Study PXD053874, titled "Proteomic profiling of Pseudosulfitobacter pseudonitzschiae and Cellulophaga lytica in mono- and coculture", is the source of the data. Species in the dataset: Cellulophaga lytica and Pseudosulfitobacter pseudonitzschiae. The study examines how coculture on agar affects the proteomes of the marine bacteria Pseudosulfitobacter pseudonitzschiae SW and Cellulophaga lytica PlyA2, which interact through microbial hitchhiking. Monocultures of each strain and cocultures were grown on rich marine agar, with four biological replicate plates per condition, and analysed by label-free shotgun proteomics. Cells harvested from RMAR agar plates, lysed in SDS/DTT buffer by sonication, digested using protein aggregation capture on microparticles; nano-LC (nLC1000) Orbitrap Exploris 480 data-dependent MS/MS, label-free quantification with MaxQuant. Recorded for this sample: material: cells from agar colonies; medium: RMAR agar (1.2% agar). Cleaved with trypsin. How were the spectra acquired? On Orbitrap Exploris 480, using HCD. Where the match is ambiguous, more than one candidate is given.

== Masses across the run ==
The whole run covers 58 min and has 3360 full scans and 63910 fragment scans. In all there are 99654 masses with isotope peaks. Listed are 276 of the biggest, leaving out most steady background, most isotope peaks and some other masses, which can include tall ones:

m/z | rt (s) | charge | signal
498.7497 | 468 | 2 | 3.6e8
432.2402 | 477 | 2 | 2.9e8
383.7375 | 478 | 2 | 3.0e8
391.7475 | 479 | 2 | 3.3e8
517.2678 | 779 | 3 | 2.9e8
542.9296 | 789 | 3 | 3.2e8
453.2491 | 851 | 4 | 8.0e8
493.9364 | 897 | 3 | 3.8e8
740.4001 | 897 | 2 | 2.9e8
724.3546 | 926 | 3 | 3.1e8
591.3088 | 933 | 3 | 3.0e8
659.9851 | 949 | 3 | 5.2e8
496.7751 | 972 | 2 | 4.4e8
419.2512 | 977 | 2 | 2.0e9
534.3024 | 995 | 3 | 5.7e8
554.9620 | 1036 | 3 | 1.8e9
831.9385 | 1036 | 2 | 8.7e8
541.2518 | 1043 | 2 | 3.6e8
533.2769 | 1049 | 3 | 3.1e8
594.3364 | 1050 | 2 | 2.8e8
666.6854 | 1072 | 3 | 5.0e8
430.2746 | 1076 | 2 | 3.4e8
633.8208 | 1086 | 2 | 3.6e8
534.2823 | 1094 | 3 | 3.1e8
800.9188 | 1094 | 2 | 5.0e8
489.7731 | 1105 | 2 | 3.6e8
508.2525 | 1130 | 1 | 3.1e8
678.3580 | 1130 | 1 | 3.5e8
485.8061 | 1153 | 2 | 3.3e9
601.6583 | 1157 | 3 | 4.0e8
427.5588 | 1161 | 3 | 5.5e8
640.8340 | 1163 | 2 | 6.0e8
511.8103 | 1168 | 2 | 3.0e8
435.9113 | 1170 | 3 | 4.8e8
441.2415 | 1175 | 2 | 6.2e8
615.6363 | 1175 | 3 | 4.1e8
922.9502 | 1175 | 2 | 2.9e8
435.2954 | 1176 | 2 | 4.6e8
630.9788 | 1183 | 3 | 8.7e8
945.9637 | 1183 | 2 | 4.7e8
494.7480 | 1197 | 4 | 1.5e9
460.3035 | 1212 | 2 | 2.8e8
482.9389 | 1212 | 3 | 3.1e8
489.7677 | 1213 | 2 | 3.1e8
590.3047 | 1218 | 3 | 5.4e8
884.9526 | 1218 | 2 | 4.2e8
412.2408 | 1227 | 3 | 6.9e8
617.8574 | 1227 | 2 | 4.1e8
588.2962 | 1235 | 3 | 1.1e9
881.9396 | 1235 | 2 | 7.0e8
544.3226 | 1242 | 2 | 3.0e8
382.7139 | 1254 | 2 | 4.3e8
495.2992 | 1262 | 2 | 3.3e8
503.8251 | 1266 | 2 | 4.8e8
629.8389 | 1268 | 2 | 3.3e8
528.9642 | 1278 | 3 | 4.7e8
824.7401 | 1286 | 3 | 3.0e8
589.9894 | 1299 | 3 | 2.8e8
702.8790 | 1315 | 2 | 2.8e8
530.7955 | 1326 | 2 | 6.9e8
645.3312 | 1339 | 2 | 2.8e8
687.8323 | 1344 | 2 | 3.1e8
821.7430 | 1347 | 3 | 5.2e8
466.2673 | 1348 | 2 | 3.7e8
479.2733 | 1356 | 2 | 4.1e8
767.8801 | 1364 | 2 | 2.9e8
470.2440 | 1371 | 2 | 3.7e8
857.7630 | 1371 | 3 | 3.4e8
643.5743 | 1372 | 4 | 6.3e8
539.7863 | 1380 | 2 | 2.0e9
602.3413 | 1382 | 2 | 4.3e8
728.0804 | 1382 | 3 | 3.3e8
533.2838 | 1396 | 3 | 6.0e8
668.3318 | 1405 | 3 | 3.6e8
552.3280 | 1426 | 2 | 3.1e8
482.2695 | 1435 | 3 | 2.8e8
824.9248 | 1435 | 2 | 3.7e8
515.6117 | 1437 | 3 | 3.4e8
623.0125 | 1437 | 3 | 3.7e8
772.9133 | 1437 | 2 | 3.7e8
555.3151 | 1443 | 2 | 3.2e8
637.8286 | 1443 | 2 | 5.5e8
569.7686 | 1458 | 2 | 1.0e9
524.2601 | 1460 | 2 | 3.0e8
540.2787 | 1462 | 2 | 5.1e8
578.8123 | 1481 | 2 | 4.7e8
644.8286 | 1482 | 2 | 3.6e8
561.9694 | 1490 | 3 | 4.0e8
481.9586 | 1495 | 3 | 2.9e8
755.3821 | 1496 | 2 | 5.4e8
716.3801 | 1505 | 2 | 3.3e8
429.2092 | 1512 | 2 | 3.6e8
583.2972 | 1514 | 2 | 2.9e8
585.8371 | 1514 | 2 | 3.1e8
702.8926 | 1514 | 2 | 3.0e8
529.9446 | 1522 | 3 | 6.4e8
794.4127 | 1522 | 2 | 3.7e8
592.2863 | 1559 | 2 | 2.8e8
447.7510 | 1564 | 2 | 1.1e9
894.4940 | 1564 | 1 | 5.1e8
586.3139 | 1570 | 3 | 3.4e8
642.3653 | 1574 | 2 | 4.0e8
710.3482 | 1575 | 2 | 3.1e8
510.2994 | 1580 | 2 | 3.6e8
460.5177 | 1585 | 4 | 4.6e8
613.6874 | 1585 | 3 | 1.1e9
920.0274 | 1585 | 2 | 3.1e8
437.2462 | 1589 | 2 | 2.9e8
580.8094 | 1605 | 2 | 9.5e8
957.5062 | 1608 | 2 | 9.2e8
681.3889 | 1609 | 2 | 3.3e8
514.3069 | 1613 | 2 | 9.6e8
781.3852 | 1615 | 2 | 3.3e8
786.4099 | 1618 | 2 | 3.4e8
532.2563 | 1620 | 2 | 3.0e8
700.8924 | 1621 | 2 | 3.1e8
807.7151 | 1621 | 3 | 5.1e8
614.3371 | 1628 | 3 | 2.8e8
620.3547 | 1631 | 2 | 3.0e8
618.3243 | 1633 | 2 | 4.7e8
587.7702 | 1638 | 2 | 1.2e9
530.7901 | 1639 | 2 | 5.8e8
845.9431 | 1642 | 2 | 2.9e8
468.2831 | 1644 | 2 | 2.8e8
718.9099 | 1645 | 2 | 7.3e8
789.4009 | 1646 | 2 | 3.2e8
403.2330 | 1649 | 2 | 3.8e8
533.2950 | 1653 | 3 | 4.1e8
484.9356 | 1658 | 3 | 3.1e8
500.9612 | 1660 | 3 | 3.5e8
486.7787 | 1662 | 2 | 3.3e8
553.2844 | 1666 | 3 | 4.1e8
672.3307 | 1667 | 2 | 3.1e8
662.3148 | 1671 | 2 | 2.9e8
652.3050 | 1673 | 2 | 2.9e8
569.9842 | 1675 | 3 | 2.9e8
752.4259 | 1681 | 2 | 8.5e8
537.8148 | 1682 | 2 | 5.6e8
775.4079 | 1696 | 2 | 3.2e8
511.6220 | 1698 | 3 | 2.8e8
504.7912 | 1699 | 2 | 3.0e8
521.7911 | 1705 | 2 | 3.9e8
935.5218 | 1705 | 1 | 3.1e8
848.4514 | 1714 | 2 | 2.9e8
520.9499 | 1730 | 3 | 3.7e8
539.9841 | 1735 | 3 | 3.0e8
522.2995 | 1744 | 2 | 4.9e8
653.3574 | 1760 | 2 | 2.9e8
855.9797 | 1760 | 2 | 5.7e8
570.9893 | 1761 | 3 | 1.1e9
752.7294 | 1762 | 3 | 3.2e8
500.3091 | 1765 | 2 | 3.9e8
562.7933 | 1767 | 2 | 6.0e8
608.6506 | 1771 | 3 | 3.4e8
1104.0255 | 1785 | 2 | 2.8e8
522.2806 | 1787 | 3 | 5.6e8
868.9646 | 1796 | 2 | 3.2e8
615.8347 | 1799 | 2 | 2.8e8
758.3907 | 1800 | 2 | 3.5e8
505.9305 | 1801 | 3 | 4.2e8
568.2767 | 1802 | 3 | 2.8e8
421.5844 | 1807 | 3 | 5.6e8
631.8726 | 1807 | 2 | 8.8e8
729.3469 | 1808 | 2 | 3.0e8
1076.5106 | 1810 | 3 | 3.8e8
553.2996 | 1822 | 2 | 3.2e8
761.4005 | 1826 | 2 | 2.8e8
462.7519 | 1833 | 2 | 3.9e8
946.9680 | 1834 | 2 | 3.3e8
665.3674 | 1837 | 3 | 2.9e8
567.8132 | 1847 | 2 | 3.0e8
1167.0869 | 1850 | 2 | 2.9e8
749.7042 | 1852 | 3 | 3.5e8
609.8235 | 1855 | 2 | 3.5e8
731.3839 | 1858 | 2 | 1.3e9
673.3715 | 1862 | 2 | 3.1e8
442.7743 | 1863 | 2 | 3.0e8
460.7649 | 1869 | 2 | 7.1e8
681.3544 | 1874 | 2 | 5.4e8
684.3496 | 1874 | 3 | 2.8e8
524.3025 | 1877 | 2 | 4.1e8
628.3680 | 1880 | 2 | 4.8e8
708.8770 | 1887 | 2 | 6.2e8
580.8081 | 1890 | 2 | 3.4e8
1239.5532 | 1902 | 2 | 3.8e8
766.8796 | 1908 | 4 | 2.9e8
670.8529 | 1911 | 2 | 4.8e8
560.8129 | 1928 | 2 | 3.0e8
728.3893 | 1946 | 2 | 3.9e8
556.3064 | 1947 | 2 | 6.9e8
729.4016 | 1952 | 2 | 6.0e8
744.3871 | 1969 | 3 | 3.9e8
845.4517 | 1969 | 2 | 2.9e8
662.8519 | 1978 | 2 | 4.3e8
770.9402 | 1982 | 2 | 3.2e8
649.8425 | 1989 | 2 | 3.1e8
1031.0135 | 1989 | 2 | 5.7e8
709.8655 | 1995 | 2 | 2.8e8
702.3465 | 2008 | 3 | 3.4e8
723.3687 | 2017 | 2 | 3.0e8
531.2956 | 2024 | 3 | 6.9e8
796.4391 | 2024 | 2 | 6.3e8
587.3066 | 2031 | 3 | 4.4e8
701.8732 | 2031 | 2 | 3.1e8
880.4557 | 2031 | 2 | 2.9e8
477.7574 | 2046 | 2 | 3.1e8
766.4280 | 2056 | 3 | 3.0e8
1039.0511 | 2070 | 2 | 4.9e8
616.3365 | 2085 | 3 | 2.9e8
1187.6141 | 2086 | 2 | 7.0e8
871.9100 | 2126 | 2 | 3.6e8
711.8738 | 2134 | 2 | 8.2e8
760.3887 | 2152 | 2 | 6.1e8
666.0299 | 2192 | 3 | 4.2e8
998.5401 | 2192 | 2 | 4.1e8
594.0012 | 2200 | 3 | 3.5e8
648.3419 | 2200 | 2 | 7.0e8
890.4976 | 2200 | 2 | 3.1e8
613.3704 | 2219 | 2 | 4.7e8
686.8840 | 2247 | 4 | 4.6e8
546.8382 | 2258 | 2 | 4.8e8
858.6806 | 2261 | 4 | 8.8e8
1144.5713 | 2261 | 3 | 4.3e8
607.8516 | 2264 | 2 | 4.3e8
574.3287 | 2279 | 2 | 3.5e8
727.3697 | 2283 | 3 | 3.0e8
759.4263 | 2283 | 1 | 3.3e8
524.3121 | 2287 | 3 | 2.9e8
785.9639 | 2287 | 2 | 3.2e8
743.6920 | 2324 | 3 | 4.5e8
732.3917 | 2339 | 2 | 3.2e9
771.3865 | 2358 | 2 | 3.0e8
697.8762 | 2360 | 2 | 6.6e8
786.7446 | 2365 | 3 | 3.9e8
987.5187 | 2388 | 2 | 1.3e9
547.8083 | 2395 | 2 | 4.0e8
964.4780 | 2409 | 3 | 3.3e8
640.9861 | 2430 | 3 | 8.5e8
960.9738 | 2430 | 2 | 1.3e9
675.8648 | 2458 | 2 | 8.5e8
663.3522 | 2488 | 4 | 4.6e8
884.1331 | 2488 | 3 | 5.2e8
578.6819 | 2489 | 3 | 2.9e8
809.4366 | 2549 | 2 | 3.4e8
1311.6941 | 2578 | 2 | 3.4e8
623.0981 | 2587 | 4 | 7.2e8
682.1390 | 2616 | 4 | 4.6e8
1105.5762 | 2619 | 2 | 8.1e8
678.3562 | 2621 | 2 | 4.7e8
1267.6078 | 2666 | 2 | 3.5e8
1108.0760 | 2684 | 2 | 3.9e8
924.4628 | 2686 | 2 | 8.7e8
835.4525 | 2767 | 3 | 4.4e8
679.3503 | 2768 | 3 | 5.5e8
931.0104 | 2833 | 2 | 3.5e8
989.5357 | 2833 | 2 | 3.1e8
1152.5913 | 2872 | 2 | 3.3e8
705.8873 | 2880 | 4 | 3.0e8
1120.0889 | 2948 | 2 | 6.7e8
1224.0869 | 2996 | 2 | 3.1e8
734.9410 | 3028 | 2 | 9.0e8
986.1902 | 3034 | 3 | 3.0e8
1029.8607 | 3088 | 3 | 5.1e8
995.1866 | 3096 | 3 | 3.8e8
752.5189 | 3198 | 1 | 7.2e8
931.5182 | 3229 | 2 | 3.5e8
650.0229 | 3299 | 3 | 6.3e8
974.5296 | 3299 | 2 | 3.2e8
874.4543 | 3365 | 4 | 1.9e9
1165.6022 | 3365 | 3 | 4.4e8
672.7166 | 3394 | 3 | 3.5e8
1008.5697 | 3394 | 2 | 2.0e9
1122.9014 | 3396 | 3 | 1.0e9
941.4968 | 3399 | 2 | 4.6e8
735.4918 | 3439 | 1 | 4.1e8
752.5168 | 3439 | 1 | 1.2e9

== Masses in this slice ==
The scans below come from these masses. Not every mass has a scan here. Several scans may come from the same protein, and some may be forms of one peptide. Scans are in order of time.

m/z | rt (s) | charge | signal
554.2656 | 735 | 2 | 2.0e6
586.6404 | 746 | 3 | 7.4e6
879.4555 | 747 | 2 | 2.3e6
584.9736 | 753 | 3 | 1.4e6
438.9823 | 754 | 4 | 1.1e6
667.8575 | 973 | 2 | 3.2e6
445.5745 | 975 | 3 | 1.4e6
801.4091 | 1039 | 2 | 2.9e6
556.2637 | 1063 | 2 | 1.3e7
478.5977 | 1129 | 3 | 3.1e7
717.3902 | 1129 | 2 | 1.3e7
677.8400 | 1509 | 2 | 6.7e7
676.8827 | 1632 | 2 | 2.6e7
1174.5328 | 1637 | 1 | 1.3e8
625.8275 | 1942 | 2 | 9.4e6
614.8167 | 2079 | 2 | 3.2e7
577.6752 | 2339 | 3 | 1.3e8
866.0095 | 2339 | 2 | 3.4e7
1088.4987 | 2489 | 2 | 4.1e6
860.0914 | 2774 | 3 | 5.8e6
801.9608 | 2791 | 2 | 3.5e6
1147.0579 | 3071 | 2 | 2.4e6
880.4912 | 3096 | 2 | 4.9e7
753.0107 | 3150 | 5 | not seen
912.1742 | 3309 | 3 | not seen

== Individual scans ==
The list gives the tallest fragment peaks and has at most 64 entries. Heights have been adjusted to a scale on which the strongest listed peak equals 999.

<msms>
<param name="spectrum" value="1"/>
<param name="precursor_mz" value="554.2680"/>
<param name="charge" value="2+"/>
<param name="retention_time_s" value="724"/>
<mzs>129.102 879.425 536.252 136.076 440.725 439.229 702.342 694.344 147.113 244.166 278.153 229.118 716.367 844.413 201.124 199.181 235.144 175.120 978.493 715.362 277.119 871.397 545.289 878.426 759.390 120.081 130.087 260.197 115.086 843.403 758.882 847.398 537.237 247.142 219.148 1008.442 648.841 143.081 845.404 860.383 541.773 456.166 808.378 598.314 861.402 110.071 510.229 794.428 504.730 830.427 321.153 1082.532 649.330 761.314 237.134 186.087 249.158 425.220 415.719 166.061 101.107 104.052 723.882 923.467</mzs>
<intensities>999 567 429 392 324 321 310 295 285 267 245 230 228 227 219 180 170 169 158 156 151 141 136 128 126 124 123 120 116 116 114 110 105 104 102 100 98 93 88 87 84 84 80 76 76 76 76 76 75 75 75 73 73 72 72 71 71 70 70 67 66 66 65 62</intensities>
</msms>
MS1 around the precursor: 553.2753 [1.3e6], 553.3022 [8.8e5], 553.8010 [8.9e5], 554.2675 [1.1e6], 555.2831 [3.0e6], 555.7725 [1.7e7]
Identified fragments: -
Proposed peptides: none found

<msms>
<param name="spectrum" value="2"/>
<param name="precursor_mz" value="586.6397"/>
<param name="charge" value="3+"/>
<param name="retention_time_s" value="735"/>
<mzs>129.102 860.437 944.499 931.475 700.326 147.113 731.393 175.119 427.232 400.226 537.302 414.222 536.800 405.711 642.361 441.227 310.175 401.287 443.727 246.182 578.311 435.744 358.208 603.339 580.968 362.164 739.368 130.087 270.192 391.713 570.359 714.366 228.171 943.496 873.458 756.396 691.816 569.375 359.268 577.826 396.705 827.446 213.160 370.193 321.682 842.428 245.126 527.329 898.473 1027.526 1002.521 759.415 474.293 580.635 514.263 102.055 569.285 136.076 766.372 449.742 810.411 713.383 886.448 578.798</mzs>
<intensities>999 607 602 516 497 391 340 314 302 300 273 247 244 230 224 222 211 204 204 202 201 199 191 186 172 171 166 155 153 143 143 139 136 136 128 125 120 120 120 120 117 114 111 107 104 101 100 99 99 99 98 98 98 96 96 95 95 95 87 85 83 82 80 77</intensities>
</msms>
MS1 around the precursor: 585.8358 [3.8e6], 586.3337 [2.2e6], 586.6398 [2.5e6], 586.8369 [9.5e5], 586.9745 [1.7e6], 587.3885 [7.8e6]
Identified fragments:
147.113,y1
246.182,y2
359.268,y3
474.293,y4
603.339,y5
731.393,y6
860.437,y7
931.475,y8
1002.521,y9
270.192,b2
527.329,b4
642.361,b5
321.682,b5++
756.396,b6
827.446,b7
414.222,b7++
898.473,b8
449.742,b8++
1027.526,b9
514.263,b9++
700.326,b12++
129.102,y1-H2O
130.087,y1-NH3
228.171,y2-H2O
713.383,y6-H2O
714.366,y6-NH3
842.428,y7-H2O
739.368,b6-NH3
370.193,b6-NH3++
810.411,b7-NH3
405.711,b7-NH3++
441.227,b8-NH3++
569.285,b10-H2O++
691.816,b12-NH3++
580.635,precursor-H2O+++
580.968,precursor-NH3+++
213.160,internal IV
102.055,imm. E
Proposed peptides:
- RLKEDNAAEQEDIVK (confidence 0.99)
Protein: Phosphate regulon transcriptional regulatory protein PhoB (Celly_0887, F0RD32)

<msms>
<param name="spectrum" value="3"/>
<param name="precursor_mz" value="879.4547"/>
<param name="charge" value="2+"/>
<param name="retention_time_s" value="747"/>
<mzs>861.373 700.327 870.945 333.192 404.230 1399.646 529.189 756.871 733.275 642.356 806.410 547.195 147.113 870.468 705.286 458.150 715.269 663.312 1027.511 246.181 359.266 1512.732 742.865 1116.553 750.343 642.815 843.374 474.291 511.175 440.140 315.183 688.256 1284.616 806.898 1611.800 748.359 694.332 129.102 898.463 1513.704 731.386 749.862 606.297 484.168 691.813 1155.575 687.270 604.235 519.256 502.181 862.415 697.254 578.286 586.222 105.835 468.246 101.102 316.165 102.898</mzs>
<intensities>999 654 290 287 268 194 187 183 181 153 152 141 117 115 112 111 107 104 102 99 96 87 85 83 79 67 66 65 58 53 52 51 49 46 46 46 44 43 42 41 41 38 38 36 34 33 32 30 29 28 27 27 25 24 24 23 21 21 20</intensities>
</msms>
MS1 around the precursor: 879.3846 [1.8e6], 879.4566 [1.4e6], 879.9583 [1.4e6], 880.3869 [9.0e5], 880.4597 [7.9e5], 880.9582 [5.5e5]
Same neutral mass as scan 2, at another charge and at about the same time. Shared peaks include that scan's b8, b9, b12++, y1, y2, y3, y4 and y6.
Identified fragments:
147.113,y1
246.181,y2
359.266,y3
474.291,y4
731.386,y6
1116.553,y10
642.356,b5
898.463,b8
1027.511,b9
1155.575,b10
578.286,b10++
1284.616,b11
642.815,b11++
1399.646,b12
700.327,b12++
1512.732,b13
756.871,b13++
1611.800,b14
806.410,b14++
129.102,y1-H2O
691.813,b12-NH3++
748.359,b13-NH3++
870.945,precursor-NH3++
502.181,internal EQED
Proposed peptides:
- RLKEDNAAEQEDIVK (confidence 0.99)
Protein: Phosphate regulon transcriptional regulatory protein PhoB (Celly_0887, F0RD32)

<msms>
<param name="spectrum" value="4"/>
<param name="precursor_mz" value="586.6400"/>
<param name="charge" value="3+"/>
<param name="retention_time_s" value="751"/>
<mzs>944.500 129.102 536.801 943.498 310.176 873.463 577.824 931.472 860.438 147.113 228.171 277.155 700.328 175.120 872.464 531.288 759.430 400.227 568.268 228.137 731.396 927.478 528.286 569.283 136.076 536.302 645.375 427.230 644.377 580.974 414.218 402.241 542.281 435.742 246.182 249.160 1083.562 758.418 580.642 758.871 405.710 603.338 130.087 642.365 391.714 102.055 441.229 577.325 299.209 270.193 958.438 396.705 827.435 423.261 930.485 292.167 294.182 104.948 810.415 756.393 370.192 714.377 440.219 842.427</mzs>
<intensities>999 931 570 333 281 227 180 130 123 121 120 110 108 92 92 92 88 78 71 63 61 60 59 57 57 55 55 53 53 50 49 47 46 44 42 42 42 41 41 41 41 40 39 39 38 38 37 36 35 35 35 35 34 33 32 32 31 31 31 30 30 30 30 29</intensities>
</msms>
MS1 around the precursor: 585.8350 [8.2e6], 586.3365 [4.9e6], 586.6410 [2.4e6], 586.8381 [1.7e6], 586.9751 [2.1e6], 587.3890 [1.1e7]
Same precursor as scan 2 and at about the same time. The peaks in common include that scan's b7++, b12++, y1, y2, y5, y6, y7 and y8.
Identified fragments:
147.113,y1
246.182,y2
603.338,y5
731.396,y6
860.438,y7
931.472,y8
270.193,b2
642.365,b5
756.393,b6
827.435,b7
414.218,b7++
700.328,b12++
129.102,y1-H2O
130.087,y1-NH3
714.377,y6-NH3
842.427,y7-H2O
370.192,b6-NH3++
810.415,b7-NH3
405.710,b7-NH3++
441.229,b8-NH3++
569.283,b10-H2O++
580.642,precursor-H2O+++
580.974,precursor-NH3+++
102.055,imm. E
Proposed peptides:
- RLKEDNAAEQEDIVK (confidence 0.99)
Protein: Phosphate regulon transcriptional regulatory protein PhoB (Celly_0887, F0RD32)
Apparently also in the isolation window: VKANNIELNR (2+, m/z 585.84): y1 175.120, b2 228.171, b3 299.209, y4 531.288, y5 644.377, y6 758.418, y7 872.464, y8 943.498

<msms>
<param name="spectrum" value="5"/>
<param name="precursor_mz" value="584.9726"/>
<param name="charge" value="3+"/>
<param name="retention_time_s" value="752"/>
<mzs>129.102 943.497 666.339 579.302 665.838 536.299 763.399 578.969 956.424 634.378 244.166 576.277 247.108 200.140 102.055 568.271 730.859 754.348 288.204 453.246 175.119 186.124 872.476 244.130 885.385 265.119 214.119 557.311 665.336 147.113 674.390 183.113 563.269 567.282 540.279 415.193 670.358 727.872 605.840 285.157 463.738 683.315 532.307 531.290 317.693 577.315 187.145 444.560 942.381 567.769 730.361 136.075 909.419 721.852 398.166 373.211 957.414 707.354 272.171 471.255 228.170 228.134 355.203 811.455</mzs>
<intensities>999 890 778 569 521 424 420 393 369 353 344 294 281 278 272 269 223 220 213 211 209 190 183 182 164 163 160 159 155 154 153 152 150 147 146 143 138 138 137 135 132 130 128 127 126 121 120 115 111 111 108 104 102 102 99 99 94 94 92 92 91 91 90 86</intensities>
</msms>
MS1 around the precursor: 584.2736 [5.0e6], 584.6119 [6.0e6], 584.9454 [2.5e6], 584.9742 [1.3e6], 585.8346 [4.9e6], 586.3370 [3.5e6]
Identified fragments:
175.119,y1
272.171,y2
634.378,y5
317.693,y5++
532.307,y9++
605.840,y10++
670.358,y11++
727.872,y12++
763.399,y13++
228.134,b2
373.211,y6-H2O++
200.140,a2
578.969,precursor-H2O+++
579.302,precursor-NH3+++
102.055,imm. E
Proposed peptides:
- QVADEFTAKEPHKPR (confidence 0.99)
Protein: Methionine synthase (Celly_1976, F0RD97)

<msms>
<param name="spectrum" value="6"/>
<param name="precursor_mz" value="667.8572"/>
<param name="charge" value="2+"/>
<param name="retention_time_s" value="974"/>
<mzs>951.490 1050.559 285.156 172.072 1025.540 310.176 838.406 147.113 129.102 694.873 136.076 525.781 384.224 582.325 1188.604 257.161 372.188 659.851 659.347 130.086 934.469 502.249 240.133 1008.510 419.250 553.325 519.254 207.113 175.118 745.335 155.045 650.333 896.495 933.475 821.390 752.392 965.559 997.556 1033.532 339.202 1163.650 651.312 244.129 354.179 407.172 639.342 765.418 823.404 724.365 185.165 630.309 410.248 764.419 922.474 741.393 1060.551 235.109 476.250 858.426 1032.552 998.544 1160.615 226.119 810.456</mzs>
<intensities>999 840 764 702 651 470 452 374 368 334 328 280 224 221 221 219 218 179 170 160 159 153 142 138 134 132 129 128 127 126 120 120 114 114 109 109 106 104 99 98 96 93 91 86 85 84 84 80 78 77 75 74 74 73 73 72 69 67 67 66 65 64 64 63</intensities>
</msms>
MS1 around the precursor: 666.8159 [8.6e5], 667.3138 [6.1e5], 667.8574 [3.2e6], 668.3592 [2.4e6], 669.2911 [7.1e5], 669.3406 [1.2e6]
Identified fragments:
147.113,y1
310.176,y2
724.365,y5
838.406,y6
951.490,y7
476.250,y7++
1050.559,y8
525.781,y8++
1163.650,y9
582.325,y9++
639.342,y10++
172.072,b2
285.156,b3
384.224,b4
896.495,b8
1025.540,b9
1188.604,b10
129.102,y1-H2O
130.086,y1-NH3
933.475,y7-H2O
934.469,y7-NH3
1032.552,y8-H2O
1033.532,y8-NH3
155.045,b2-NH3
1008.510,b9-NH3
257.161,a3
659.347,precursor-NH3++
136.076,imm. Y
659.851,precursor-NH3++ 13C
Proposed peptides:
- GNIVINREEYK (confidence 0.99)
Protein: Phosphate regulon transcriptional regulatory protein PhoB (Celly_0887, F0RD32)

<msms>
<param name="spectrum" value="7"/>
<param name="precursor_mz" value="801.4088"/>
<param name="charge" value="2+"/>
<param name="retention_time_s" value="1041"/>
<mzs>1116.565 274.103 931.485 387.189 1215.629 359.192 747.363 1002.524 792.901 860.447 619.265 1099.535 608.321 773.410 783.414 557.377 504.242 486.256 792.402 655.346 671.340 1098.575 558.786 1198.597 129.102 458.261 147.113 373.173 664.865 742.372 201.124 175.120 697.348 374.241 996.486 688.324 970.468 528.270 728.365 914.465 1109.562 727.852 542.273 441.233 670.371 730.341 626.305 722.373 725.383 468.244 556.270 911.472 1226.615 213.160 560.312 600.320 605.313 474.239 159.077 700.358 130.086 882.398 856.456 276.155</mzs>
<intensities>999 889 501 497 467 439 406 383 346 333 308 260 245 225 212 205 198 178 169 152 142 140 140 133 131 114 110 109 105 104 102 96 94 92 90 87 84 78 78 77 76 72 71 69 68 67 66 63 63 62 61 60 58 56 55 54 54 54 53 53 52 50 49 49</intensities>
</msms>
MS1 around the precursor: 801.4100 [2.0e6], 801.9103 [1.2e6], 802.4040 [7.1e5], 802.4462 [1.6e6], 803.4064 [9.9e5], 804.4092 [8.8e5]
Identified fragments:
147.113,y1
860.447,y7
931.485,y8
1002.524,y9
1116.565,y10
558.786,y10++
486.256,b4
671.340,b6
742.372,b7
728.365,b13++
129.102,y1-H2O
130.086,y1-NH3
914.465,y8-NH3
1098.575,y10-H2O
1099.535,y10-NH3
468.244,b4-H2O
792.402,precursor-H2O++
792.901,precursor-NH3++
373.173,internal KED
Proposed peptides:
- LKEDNAAEQEDIVK (confidence 0.35)
- something else (confidence 0.65)
Protein: Phosphate regulon transcriptional regulatory protein PhoB (Celly_0887, F0RD32), if the peptide is right

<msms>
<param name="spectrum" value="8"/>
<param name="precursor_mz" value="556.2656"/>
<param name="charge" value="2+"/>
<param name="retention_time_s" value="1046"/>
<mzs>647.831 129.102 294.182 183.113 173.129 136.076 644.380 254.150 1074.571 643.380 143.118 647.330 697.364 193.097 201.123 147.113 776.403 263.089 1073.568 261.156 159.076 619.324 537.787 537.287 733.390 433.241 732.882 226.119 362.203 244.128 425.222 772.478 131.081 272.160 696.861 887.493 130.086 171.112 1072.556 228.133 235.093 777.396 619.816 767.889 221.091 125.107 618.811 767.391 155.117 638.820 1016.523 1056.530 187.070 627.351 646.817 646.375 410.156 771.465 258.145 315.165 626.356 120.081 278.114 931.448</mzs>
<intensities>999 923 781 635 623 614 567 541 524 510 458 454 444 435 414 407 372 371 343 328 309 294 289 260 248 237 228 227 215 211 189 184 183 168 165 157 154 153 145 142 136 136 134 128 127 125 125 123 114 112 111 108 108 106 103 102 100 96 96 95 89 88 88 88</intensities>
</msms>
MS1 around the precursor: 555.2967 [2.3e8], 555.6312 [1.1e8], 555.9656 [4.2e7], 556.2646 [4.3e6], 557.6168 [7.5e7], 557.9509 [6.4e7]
Identified fragments: -
Proposed peptides: unidentified
Some peaks fit a peptide that may have been co-isolated: LSAVGYGEDKPIATNK (3+, m/z 554.96): y1 147.113, b2 201.123, y2 261.156, b3 272.160, y3 362.203, y4 433.241, y6 643.380, y10 1072.556

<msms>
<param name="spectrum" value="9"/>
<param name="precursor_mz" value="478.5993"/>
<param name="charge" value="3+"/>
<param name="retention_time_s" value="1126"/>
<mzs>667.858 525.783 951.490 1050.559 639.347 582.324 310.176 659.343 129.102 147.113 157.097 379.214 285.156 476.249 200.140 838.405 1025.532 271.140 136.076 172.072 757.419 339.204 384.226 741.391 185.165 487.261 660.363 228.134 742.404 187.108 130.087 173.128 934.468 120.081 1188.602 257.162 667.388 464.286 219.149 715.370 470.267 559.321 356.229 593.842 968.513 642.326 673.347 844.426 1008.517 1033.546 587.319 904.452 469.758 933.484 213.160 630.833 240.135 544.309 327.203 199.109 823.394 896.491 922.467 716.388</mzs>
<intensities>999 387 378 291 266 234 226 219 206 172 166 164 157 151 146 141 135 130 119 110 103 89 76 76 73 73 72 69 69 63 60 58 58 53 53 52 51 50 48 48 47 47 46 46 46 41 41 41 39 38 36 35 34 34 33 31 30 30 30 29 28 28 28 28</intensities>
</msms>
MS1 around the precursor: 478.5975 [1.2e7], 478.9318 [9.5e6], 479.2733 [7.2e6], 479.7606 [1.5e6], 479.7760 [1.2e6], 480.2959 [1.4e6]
Relative to scan 6, this peptide measures about 99.08 Da heavier. The peaks in common include scan 6's y2, y6, y7, y7++, y8, y8++, y9++ and y10++. Shifted by that mass: that scan's b2 to 271.140 (b3 here), b3 to 384.226 (b4 here).
Identified fragments:
147.113,y1
310.176,y2
838.405,y6
951.490,y7
476.249,y7++
1050.559,y8
525.783,y8++
582.324,y9++
639.347,y10++
667.858,y11++
157.097,b2
271.140,b3
384.226,b4
130.087,y1-NH3
933.484,y7-H2O
934.468,y7-NH3
630.833,y10-NH3++
659.343,y11-NH3++
129.102,a2
356.229,a4
172.072,internal GN
185.165,internal IV-CO
200.140,internal NI-CO
213.160,internal IV
228.134,internal NI
285.156,internal GNI
327.203,internal NIV
136.076,imm. Y
Proposed peptides:
- VGNIVINREEYK (confidence 0.99)
Protein: Phosphate regulon transcriptional regulatory protein PhoB (Celly_0887, F0RD32)

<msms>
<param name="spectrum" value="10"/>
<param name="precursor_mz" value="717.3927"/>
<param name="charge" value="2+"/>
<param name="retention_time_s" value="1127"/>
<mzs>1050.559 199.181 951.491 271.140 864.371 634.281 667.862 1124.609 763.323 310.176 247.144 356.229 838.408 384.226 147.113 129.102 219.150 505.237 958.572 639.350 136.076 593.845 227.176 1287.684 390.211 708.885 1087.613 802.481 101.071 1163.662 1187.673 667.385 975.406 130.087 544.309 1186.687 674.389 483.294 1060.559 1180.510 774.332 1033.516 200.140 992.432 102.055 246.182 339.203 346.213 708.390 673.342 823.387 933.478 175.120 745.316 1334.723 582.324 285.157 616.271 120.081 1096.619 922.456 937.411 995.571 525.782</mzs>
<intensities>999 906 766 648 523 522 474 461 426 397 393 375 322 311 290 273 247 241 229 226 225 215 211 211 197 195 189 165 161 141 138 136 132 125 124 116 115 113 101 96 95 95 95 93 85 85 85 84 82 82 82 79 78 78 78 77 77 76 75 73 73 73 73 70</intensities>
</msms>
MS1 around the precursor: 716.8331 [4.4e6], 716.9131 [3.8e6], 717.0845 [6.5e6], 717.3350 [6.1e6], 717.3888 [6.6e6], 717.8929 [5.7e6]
The same neutral mass as scan 9, in a different charge state and at about the same time. The peaks in common include that scan's y2, y6, y7, y8, y8++, y9++, y10++ and y11++.
Identified fragments:
147.113,y1
310.176,y2
838.408,y6
951.491,y7
1050.559,y8
525.782,y8++
582.324,y9++
639.350,y10++
1334.723,y11
667.862,y11++
271.140,b3
384.226,b4
483.294,b5
995.571,b9
1124.609,b10
1287.684,b11
130.087,y1-NH3
933.478,y7-H2O
129.102,a2
356.229,a4
1096.619,a10
708.390,precursor-H2O++
708.885,precursor-NH3++
285.157,internal GNI
102.055,imm. E
136.076,imm. Y
Proposed peptides:
- VGNIVINREEYK (confidence 0.99)
Protein: Phosphate regulon transcriptional regulatory protein PhoB (Celly_0887, F0RD32)
Apparently also in the isolation window: IISANEEKDYKEYTSTQTEEDNTR (4+, m/z 716.83): y1 175.120, b2 227.176, y3 390.211, y4 505.237, y5 634.281, y6 763.323, y7 864.371, y8 992.432, y10 1180.510

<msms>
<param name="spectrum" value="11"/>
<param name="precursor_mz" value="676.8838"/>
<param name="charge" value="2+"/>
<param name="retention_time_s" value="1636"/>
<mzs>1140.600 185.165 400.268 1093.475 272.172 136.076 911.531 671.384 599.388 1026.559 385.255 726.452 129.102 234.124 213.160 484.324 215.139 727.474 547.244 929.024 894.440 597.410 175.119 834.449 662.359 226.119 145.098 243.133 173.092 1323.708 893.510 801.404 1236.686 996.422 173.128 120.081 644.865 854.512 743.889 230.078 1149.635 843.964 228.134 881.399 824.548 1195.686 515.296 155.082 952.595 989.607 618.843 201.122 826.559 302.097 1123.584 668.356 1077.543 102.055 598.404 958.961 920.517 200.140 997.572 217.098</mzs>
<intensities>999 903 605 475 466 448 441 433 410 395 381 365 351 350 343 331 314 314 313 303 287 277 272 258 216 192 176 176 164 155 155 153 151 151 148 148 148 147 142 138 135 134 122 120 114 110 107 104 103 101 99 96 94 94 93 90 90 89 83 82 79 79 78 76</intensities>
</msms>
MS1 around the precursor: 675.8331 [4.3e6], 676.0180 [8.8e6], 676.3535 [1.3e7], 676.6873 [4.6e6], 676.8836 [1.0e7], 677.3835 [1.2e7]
Identified fragments:
175.119,y1
272.172,y2
385.255,y3
484.324,y4
597.410,y5
726.452,y6
854.512,y7
911.531,y8
1026.559,y9
1140.600,y10
213.160,b2
1123.584,y10-NH3
185.165,a2
102.055,imm. E
Proposed peptides:
- VINDGQEIVLPR (confidence 0.99)
Protein: Phosphate regulon transcriptional regulatory protein PhoB (Celly_0887, F0RD32)

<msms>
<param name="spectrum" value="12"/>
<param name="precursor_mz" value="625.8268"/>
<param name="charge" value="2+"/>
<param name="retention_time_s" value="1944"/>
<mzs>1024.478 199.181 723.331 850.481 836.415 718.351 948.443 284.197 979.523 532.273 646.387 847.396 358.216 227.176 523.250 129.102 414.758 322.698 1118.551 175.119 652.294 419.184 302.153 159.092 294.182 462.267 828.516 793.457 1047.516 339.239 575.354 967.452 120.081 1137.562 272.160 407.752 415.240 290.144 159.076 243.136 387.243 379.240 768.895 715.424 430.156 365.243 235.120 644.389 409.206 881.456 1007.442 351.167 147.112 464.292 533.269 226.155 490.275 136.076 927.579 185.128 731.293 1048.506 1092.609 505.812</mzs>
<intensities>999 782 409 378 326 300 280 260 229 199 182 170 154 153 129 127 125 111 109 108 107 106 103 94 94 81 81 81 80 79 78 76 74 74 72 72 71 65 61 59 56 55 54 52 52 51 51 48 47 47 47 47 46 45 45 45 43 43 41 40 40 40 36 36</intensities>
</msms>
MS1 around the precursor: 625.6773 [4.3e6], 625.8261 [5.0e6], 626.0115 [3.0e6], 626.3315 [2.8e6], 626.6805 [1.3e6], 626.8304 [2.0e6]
Identified fragments:
147.112,y1
294.182,y2
409.206,y3
523.250,y4
652.294,y5
723.331,y6
836.415,y7
967.452,y8
1024.478,y9
1137.562,y10
227.176,b2
284.197,b3
415.240,b4
129.102,y1-H2O
1007.442,y9-NH3
199.181,a2
387.243,a4
185.128,internal IA
302.153,internal IGM
430.156,internal AEND
120.081,imm. F
Proposed peptides:
- LIGMIAENDFK (confidence 0.99)
Protein: CBS domain containing protein (Celly_1942, F0RD63)
Apparently also in the isolation window: LPKPHALAVTEWLEDR (3+, m/z 625.68): y1 175.119, y2 290.144, b3 339.239, y4 532.273, b6 644.389, y5 718.351, y6 847.396, b9 927.579, y7 948.443, y8 1047.516, y9 1118.551

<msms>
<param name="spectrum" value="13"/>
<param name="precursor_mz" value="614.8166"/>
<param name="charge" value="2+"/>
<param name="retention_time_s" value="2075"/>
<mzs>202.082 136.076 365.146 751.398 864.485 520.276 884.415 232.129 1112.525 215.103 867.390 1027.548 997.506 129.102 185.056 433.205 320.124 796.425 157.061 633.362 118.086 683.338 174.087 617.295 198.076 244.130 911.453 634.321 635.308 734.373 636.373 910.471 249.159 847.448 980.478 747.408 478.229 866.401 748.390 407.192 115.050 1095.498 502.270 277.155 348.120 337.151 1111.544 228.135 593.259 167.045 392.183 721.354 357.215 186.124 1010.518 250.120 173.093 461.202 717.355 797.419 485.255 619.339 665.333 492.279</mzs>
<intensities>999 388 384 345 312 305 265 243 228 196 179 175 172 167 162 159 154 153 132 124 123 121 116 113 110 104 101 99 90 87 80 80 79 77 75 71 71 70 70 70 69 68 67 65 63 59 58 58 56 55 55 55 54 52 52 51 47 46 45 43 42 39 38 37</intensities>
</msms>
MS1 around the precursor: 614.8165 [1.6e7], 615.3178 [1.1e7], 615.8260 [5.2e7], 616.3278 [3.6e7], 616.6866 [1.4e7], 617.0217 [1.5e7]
Identified fragments:
118.086,y1
232.129,y2
636.373,y5
751.398,y6
864.485,y7
1027.548,y8
202.082,b2
365.146,b3
478.229,b4
593.259,b5
721.354,b6
884.415,b7
997.506,b8
1111.544,b9
215.103,y2-NH3
619.339,y5-NH3
734.373,y6-NH3
1010.518,y8-NH3
185.056,b2-NH3
348.120,b3-NH3
461.202,b4-NH3
866.401,b7-H2O
867.390,b7-NH3
980.478,b8-NH3
174.087,a2
337.151,a3
228.135,internal LN
244.130,internal DK
249.159,internal YL-CO
277.155,internal YL
357.215,internal LDK
392.183,internal YLD
407.192,internal DKY
520.276,internal YLDK
136.076,imm. Y
Proposed peptides:
- SNYLDKYLNV (confidence 0.99)
Protein: CBS domain containing protein (Celly_1942, F0RD63)

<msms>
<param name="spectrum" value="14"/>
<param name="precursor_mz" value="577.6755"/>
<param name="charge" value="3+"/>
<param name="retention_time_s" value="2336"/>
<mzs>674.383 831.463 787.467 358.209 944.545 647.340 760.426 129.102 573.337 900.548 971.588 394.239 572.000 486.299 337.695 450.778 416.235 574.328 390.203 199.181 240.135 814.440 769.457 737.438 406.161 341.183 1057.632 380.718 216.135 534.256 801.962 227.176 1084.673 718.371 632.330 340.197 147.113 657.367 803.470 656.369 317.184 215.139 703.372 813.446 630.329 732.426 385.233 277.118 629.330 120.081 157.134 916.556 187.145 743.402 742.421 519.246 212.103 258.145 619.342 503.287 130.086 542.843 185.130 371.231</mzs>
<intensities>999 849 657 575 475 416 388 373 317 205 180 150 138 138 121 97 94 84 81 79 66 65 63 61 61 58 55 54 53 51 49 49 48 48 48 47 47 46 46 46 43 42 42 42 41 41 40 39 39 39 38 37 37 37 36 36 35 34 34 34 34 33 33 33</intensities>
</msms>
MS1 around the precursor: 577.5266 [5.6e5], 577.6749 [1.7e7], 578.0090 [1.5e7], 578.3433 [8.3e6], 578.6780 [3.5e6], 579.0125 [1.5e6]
Identified fragments:
147.113,y1
358.209,y3
486.299,y4
573.337,y5
674.383,y6
337.695,y6++
787.467,y7
394.239,y7++
900.548,y8
450.778,y8++
971.588,y9
1084.673,y10
542.843,y10++
737.438,y13++
801.962,y14++
258.145,b2
534.256,b4
647.340,b5
760.426,b6
380.718,b6++
831.463,b7
416.235,b7++
944.545,b8
1057.632,b9
129.102,y1-H2O
130.086,y1-NH3
340.197,y3-H2O
341.183,y3-NH3
656.369,y6-H2O
769.457,y7-H2O
385.233,y7-H2O++
240.135,b2-H2O
629.330,b5-H2O
742.421,b6-H2O
743.402,b6-NH3
813.446,b7-H2O
814.440,b7-NH3
619.342,a5
732.426,a6
803.470,a7
916.556,a8
572.000,precursor-NH3+++
157.134,internal LA-CO
185.130,internal LA
187.145,internal LT-CO
199.181,internal LL-CO
212.103,internal PN
215.139,internal LT
216.135,internal SK
227.176,internal LL
277.118,internal EF
317.184,internal TSK
390.203,internal FEL
406.161,internal EFE
503.287,internal FELL
519.246,internal EFEL
120.081,imm. F
Proposed peptides:
- KEFELLALLTSKPNK (confidence 0.99)
Protein: Phosphate regulon transcriptional regulatory protein PhoB (Celly_0887, F0RD32)

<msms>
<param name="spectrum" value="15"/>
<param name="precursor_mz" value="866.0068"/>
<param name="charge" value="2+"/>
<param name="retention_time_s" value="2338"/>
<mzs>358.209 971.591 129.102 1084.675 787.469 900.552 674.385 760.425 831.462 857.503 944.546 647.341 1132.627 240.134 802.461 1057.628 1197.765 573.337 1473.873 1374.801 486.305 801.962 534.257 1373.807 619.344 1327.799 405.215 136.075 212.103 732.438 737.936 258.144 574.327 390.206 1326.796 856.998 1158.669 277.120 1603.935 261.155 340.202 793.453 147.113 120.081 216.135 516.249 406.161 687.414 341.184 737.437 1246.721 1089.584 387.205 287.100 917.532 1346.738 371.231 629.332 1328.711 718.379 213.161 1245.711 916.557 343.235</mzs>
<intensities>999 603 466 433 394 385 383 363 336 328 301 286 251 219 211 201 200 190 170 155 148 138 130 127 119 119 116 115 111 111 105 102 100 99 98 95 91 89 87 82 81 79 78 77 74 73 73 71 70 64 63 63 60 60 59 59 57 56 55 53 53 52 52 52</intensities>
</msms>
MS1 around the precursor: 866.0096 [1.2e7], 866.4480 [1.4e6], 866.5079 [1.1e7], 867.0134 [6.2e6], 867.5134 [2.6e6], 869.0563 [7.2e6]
Same neutral mass as scan 14, at another charge and at about the same time. Shared peaks include scan 14's y5, y6, y7, y8, y9, y10, y13++ and y14++.
Identified fragments:
147.113,y1
261.155,y2
358.209,y3
486.305,y4
573.337,y5
674.385,y6
787.469,y7
900.552,y8
971.591,y9
1084.675,y10
1197.765,y11
1326.796,y12
1473.873,y13
737.437,y13++
801.962,y14++
258.144,b2
405.215,b3
534.257,b4
647.341,b5
760.425,b6
831.462,b7
944.546,b8
1057.628,b9
1158.669,b10
1245.711,b11
1373.807,b12
687.414,b12++
129.102,y1-H2O
341.184,y3-NH3
793.453,y14-NH3++
240.134,b2-H2O
387.205,b3-H2O
516.249,b4-H2O
629.332,b5-H2O
619.344,a5
916.557,a8
856.998,precursor-H2O++
857.503,precursor-NH3++
212.103,internal PN
216.135,internal SK
277.120,internal EF
390.206,internal FEL
406.161,internal EFE
120.081,imm. F
737.936,y13++ 13C
802.461,y14++ 13C
1246.721,b11 13C
1327.799,y12 13C
1374.801,b12 13C
Proposed peptides:
- KEFELLALLTSKPNK (confidence 0.99)
Protein: Phosphate regulon transcriptional regulatory protein PhoB (Celly_0887, F0RD32)

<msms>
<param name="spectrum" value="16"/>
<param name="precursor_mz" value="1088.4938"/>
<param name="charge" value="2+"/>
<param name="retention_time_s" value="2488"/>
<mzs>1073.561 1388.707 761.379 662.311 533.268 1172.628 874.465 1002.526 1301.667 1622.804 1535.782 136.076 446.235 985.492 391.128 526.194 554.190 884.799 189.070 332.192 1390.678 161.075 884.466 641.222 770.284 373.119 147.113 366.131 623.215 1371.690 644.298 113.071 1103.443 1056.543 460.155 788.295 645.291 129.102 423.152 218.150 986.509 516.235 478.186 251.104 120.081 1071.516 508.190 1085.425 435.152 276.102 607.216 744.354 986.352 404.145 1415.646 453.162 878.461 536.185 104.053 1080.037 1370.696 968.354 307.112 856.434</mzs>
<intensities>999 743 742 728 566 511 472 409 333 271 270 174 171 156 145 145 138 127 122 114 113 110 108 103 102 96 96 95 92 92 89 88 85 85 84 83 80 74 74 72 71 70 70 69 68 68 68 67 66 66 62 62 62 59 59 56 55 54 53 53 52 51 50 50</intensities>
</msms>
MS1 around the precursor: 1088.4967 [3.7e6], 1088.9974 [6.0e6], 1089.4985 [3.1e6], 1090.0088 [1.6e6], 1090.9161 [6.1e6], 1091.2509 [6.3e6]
Identified fragments:
147.113,y1
218.150,y2
332.192,y3
446.235,y4
533.268,y5
662.311,y6
761.379,y7
874.465,y8
1002.526,y9
1073.561,y10
1172.628,y11
1301.667,y12
1388.707,y13
1535.782,y14
1622.804,y15
189.070,b2
276.102,b3
391.128,b4
554.190,b5
641.222,b6
788.295,b7
1103.443,b10
129.102,y1-H2O
516.235,y5-NH3
644.298,y6-H2O
645.291,y6-NH3
744.354,y7-NH3
985.492,y9-NH3
1056.543,y10-NH3
1370.696,y13-H2O
1371.690,y13-NH3
373.119,b4-H2O
536.185,b5-H2O
623.215,b6-H2O
770.284,b7-H2O
986.352,b9-H2O
1085.425,b10-H2O
161.075,a2
526.194,a5
251.104,internal YS
366.131,internal SDY
453.162,internal SDYS
104.053,imm. M
120.081,imm. F
136.076,imm. Y
Proposed peptides:
- GMSDYSFSEVAQIVESNNAK (confidence 0.90)
Protein: CBS domain containing protein (Celly_1942, F0RD63)

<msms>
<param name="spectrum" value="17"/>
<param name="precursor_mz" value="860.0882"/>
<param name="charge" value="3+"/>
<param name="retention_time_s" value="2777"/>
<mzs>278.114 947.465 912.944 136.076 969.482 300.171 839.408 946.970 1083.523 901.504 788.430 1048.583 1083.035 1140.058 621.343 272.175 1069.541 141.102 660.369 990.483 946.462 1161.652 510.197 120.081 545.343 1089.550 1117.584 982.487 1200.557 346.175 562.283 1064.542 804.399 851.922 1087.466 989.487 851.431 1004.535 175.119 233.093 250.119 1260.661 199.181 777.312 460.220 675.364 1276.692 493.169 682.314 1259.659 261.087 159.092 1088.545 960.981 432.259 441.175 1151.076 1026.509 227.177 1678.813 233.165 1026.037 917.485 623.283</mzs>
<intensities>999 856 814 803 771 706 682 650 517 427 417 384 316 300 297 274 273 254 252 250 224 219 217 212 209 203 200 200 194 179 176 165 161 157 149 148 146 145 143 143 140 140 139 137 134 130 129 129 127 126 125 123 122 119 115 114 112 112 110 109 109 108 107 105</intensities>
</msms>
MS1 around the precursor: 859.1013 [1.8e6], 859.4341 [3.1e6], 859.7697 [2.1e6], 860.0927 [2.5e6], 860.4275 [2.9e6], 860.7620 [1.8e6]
Identified fragments:
175.119,y1
432.259,y3
545.343,y4
660.369,y5
788.430,y6
901.504,y7
1048.583,y8
1161.652,y9
1276.692,y10
839.408,y14++
912.944,y15++
969.482,y16++
1026.037,y17++
1069.541,y18++
1151.076,y19++
278.114,b2
441.175,b3
1259.659,y10-NH3
960.981,y16-NH3++
261.087,b2-NH3
510.197,b4-H2O
623.283,b5-H2O
250.119,a2
199.181,internal IL-CO
227.177,internal IL
120.081,imm. F
136.076,imm. Y
1260.661,y10-NH3 13C
Proposed peptides:
- YNYSILFGNDDDLFLQDLKER (confidence 0.99)
Protein: CBS domain containing protein (Celly_1942, F0RD63)

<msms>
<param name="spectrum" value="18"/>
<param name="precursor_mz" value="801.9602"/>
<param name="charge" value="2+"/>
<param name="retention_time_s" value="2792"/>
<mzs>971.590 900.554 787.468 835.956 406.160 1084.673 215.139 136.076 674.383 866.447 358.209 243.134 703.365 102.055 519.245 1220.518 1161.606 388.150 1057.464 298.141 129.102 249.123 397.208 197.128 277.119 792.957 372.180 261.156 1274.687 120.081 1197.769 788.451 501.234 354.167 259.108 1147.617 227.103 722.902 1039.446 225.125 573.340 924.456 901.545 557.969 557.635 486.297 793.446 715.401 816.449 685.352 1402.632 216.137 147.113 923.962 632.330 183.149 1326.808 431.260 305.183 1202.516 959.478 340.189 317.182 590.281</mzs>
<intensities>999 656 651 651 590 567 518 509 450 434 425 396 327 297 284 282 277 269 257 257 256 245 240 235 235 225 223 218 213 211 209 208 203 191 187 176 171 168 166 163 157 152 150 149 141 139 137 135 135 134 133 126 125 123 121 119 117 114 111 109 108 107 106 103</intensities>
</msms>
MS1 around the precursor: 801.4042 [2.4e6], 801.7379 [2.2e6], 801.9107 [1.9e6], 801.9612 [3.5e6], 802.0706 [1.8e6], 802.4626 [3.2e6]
Relative to scan 15, this peptide measures about 128.09 Da lighter. Recurring here: that scan's y5, y6, y7, y8, y9, y10, y11 and y12. Shifted by that mass: scan 15's b3 to 277.119 (b2 here), b4 to 406.160 (b3 here), b5 to 519.245 (b4 here), b6 to 632.330 (b5 here), b7 to 703.365 (b6 here).
Identified fragments:
147.113,y1
261.156,y2
358.209,y3
573.340,y5
674.383,y6
787.468,y7
900.554,y8
971.590,y9
1084.673,y10
1197.769,y11
1326.808,y12
277.119,b2
406.160,b3
519.245,b4
632.330,b5
703.365,b6
816.449,b7
129.102,y1-H2O
259.108,b2-H2O
388.150,b3-H2O
501.234,b4-H2O
685.352,b6-H2O
102.055,a1
249.123,a2
788.451,a7
792.957,precursor-H2O++
793.446,precursor-NH3++
197.128,internal LT-H2O
215.139,internal LT
225.125,internal EL-H2O
243.134,internal EL
317.182,internal TSK
120.081,imm. F
Proposed peptides:
- EFELLALLTSKPNK (confidence 0.99)
Protein: Phosphate regulon transcriptional regulatory protein PhoB (Celly_0887, F0RD32)
Apparently also in the isolation window: EGDNLHYDLYISIPEAVLGTSKEIDAVGGK (4+, m/z 801.66): y5 431.260, b9 1057.464, y12 1161.606, b10 1220.518

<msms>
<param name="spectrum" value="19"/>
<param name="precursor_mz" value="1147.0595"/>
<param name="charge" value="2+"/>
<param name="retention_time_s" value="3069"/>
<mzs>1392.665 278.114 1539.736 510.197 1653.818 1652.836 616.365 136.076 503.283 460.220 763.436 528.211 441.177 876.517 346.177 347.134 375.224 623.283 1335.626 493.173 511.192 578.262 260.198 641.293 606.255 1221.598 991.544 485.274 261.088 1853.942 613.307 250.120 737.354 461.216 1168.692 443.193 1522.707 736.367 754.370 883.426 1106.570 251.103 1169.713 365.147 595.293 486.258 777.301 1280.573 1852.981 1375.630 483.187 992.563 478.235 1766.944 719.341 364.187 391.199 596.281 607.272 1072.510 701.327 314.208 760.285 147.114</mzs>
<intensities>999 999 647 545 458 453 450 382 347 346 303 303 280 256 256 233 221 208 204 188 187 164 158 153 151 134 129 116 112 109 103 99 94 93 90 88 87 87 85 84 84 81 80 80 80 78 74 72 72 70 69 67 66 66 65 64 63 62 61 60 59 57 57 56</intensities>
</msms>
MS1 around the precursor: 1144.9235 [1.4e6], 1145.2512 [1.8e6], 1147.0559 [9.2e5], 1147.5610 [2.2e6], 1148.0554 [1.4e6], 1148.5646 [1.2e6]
Against scan 17, the neutral mass is about 285.14 Da lighter. Shared peaks include scan 17's b2 and b3. Moved by the same mass: that scan's y4 to 260.198 (y2 here), y5 to 375.224 (y3 here), y6 to 503.283 (y4 here), y7 to 616.365 (y5 here), y8 to 763.436 (y6 here).
Identified fragments:
147.114,y1
260.198,y2
375.224,y3
503.283,y4
616.365,y5
763.436,y6
876.517,y7
991.544,y8
1106.570,y9
1221.598,y10
1335.626,y11
1392.665,y12
1539.736,y13
1652.836,y14
278.114,b2
441.177,b3
528.211,b4
641.293,b5
754.370,b6
1072.510,b9
485.274,y4-H2O
486.258,y4-NH3
1375.630,y12-NH3
1522.707,y13-NH3
261.088,b2-NH3
510.197,b4-H2O
623.283,b5-H2O
736.367,b6-H2O
737.354,b6-NH3
883.426,b7-H2O
250.120,a2
251.103,internal YS
314.208,internal SIL
346.177,internal YSI-H2O
347.134,internal NYS-H2O
364.187,internal YSI
365.147,internal NYS
136.076,imm. Y
Proposed peptides:
- YNYSILFGNDDDLFLQDLK (confidence 0.99)
Protein: CBS domain containing protein (Celly_1942, F0RD63)

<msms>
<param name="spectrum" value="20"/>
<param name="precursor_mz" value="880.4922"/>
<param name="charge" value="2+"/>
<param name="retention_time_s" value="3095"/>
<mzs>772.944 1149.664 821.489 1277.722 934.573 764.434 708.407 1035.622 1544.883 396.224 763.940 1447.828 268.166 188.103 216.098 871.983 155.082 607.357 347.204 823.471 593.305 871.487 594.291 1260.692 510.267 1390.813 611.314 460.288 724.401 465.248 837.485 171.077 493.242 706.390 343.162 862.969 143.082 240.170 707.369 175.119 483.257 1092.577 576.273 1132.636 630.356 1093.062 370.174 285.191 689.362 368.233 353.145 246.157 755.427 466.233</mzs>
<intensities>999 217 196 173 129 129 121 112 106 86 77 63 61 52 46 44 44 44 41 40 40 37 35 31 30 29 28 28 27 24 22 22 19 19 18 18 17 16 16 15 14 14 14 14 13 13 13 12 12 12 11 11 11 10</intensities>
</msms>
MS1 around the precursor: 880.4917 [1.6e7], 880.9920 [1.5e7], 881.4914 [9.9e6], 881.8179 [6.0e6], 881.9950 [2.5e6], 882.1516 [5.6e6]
Identified fragments:
175.119,y1
246.157,y2
347.204,y3
460.288,y4
607.357,y5
708.407,y6
821.489,y7
934.573,y8
1035.622,y9
1149.664,y10
1277.722,y11
1390.813,y12
1447.828,y13
1544.883,y14
772.944,y14++
823.471,y15++
216.098,b2
370.174,b4
483.257,b5
611.314,b6
1132.636,y10-NH3
1260.692,y11-NH3
630.356,y11-H2O++
763.940,y14-H2O++
764.434,y14-NH3++
353.145,b4-NH3
465.248,b5-H2O
466.233,b5-NH3
593.305,b6-H2O
594.291,b6-NH3
188.103,a2
871.487,precursor-H2O++
871.983,precursor-NH3++
155.082,internal PG
268.166,internal PGL
396.224,internal PGLQ
510.267,internal PGLQN
Proposed peptides:
- NTPGLQNTIITFLTAR (confidence 0.99)
Protein: Phosphate regulon transcriptional regulatory protein PhoB (Celly_0887, F0RD32)

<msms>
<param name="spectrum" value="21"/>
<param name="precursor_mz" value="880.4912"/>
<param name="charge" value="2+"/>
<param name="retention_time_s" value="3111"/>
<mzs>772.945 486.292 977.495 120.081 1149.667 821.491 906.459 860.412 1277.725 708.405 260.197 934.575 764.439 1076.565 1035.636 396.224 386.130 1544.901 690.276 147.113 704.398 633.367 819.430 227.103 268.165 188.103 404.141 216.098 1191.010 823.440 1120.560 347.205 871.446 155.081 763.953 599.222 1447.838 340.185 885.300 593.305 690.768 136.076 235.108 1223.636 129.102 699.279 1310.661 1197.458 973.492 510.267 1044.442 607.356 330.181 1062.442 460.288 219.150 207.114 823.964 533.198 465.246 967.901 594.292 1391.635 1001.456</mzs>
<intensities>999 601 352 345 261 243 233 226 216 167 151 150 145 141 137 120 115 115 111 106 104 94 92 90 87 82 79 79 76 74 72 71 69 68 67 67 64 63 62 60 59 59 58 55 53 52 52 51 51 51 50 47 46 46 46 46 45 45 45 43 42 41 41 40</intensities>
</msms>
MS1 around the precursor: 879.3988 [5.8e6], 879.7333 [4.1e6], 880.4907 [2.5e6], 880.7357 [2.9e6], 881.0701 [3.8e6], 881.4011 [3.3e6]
Same precursor as scan 20 and at about the same time. Recurring here: scan 20's y6, y7, y8, y10, y11, y13, y14 and y14++.
Identified fragments:
347.205,y3
460.288,y4
607.356,y5
708.405,y6
821.491,y7
934.575,y8
1149.667,y10
1277.725,y11
1447.838,y13
1544.901,y14
772.945,y14++
216.098,b2
330.181,y3-NH3
764.439,y14-NH3++
465.246,b5-H2O
593.305,b6-H2O
594.292,b6-NH3
188.103,a2
155.081,internal PG
268.165,internal PGL
396.224,internal PGLQ
510.267,internal PGLQN
120.081,imm. F
Proposed peptides:
- NTPGLQNTIITFLTAR (confidence 0.99)
Protein: Phosphate regulon transcriptional regulatory protein PhoB (Celly_0887, F0RD32)

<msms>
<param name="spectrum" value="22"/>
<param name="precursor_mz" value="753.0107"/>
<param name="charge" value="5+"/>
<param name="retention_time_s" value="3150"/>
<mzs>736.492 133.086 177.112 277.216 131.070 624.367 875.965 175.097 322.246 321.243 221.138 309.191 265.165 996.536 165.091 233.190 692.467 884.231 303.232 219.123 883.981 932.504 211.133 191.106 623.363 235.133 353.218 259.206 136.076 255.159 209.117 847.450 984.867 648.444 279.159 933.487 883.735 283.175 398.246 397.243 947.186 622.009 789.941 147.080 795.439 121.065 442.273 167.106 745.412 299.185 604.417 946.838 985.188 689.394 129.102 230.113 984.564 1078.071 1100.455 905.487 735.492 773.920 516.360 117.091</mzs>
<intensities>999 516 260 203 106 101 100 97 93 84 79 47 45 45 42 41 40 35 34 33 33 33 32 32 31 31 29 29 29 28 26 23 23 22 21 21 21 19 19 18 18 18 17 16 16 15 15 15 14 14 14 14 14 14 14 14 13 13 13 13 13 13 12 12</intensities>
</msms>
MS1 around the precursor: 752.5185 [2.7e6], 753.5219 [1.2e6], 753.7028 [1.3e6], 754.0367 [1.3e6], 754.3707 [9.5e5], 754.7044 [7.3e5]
Identified fragments: -
Proposed peptides: unidentified

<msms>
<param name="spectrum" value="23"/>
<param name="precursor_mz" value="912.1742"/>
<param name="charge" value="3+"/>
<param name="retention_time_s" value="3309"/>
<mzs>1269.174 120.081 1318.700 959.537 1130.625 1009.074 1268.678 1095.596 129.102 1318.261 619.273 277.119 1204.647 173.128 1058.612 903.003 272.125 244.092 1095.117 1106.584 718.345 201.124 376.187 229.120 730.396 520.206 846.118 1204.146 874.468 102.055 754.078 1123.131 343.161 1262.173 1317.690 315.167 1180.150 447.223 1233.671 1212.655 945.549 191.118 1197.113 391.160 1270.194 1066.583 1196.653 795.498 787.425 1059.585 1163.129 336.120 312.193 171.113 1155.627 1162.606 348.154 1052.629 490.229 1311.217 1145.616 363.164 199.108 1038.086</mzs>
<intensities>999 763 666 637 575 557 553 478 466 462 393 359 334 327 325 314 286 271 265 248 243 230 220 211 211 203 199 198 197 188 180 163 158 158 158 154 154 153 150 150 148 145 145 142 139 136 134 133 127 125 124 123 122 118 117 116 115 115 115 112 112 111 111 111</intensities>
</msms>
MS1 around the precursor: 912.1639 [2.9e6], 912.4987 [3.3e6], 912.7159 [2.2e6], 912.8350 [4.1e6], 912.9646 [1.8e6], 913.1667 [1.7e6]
Identified fragments: -
Proposed peptides: not identified

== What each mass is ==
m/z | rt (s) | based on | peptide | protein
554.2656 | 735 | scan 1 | unassigned | -
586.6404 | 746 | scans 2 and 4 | RLKEDNAAEQEDIVK | Phosphate regulon transcriptional regulatory protein PhoB (F0RD32)
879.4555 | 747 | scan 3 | RLKEDNAAEQEDIVK | Phosphate regulon transcriptional regulatory protein PhoB (F0RD32)
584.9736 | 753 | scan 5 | QVADEFTAKEPHKPR | Methionine synthase (F0RD97)
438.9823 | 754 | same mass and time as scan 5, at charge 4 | QVADEFTAKEPHKPR | Methionine synthase (F0RD97)
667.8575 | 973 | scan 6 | GNIVINREEYK | Phosphate regulon transcriptional regulatory protein PhoB (F0RD32)
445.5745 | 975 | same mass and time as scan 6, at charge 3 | GNIVINREEYK | Phosphate regulon transcriptional regulatory protein PhoB (F0RD32)
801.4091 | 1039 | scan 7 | LKEDNAAEQEDIVK (only a guess) | Phosphate regulon transcriptional regulatory protein PhoB (F0RD32), if the peptide is right
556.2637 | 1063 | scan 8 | unassigned | -
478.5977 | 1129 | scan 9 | VGNIVINREEYK | Phosphate regulon transcriptional regulatory protein PhoB (F0RD32)
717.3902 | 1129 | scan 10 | VGNIVINREEYK | Phosphate regulon transcriptional regulatory protein PhoB (F0RD32)
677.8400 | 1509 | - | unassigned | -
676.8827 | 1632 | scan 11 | VINDGQEIVLPR | Phosphate regulon transcriptional regulatory protein PhoB (F0RD32)
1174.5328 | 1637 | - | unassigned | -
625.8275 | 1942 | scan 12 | LIGMIAENDFK | CBS domain containing protein (F0RD63)
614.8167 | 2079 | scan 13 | SNYLDKYLNV | CBS domain containing protein (F0RD63)
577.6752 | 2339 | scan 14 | KEFELLALLTSKPNK | Phosphate regulon transcriptional regulatory protein PhoB (F0RD32)
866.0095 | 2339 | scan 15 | KEFELLALLTSKPNK | Phosphate regulon transcriptional regulatory protein PhoB (F0RD32)
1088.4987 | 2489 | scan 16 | GMSDYSFSEVAQIVESNNAK | CBS domain containing protein (F0RD63)
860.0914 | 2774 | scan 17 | YNYSILFGNDDDLFLQDLKER | CBS domain containing protein (F0RD63)
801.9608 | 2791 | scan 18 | EFELLALLTSKPNK | Phosphate regulon transcriptional regulatory protein PhoB (F0RD32)
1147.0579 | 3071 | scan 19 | YNYSILFGNDDDLFLQDLK | CBS domain containing protein (F0RD63)
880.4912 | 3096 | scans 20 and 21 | NTPGLQNTIITFLTAR | Phosphate regulon transcriptional regulatory protein PhoB (F0RD32)
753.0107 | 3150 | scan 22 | unassigned | -
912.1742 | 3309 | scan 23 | unassigned | -

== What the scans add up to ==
- Scans 2, 3, 4, 6, 9, 10, 11, 14, 15, 18, 20 and 21: 7 peptides of Phosphate regulon transcriptional regulatory protein PhoB (Celly_0887, F0RD32). These scans cover residues 73-88 and 125-178 of its 229 residues. Scan 7 may belong here too.
- Scans 12, 13, 16, 17 and 19: 5 peptides of CBS domain containing protein (Celly_1942, F0RD63). These scans cover residues 43-53, 134-153 and 188-218 of its 218 residues.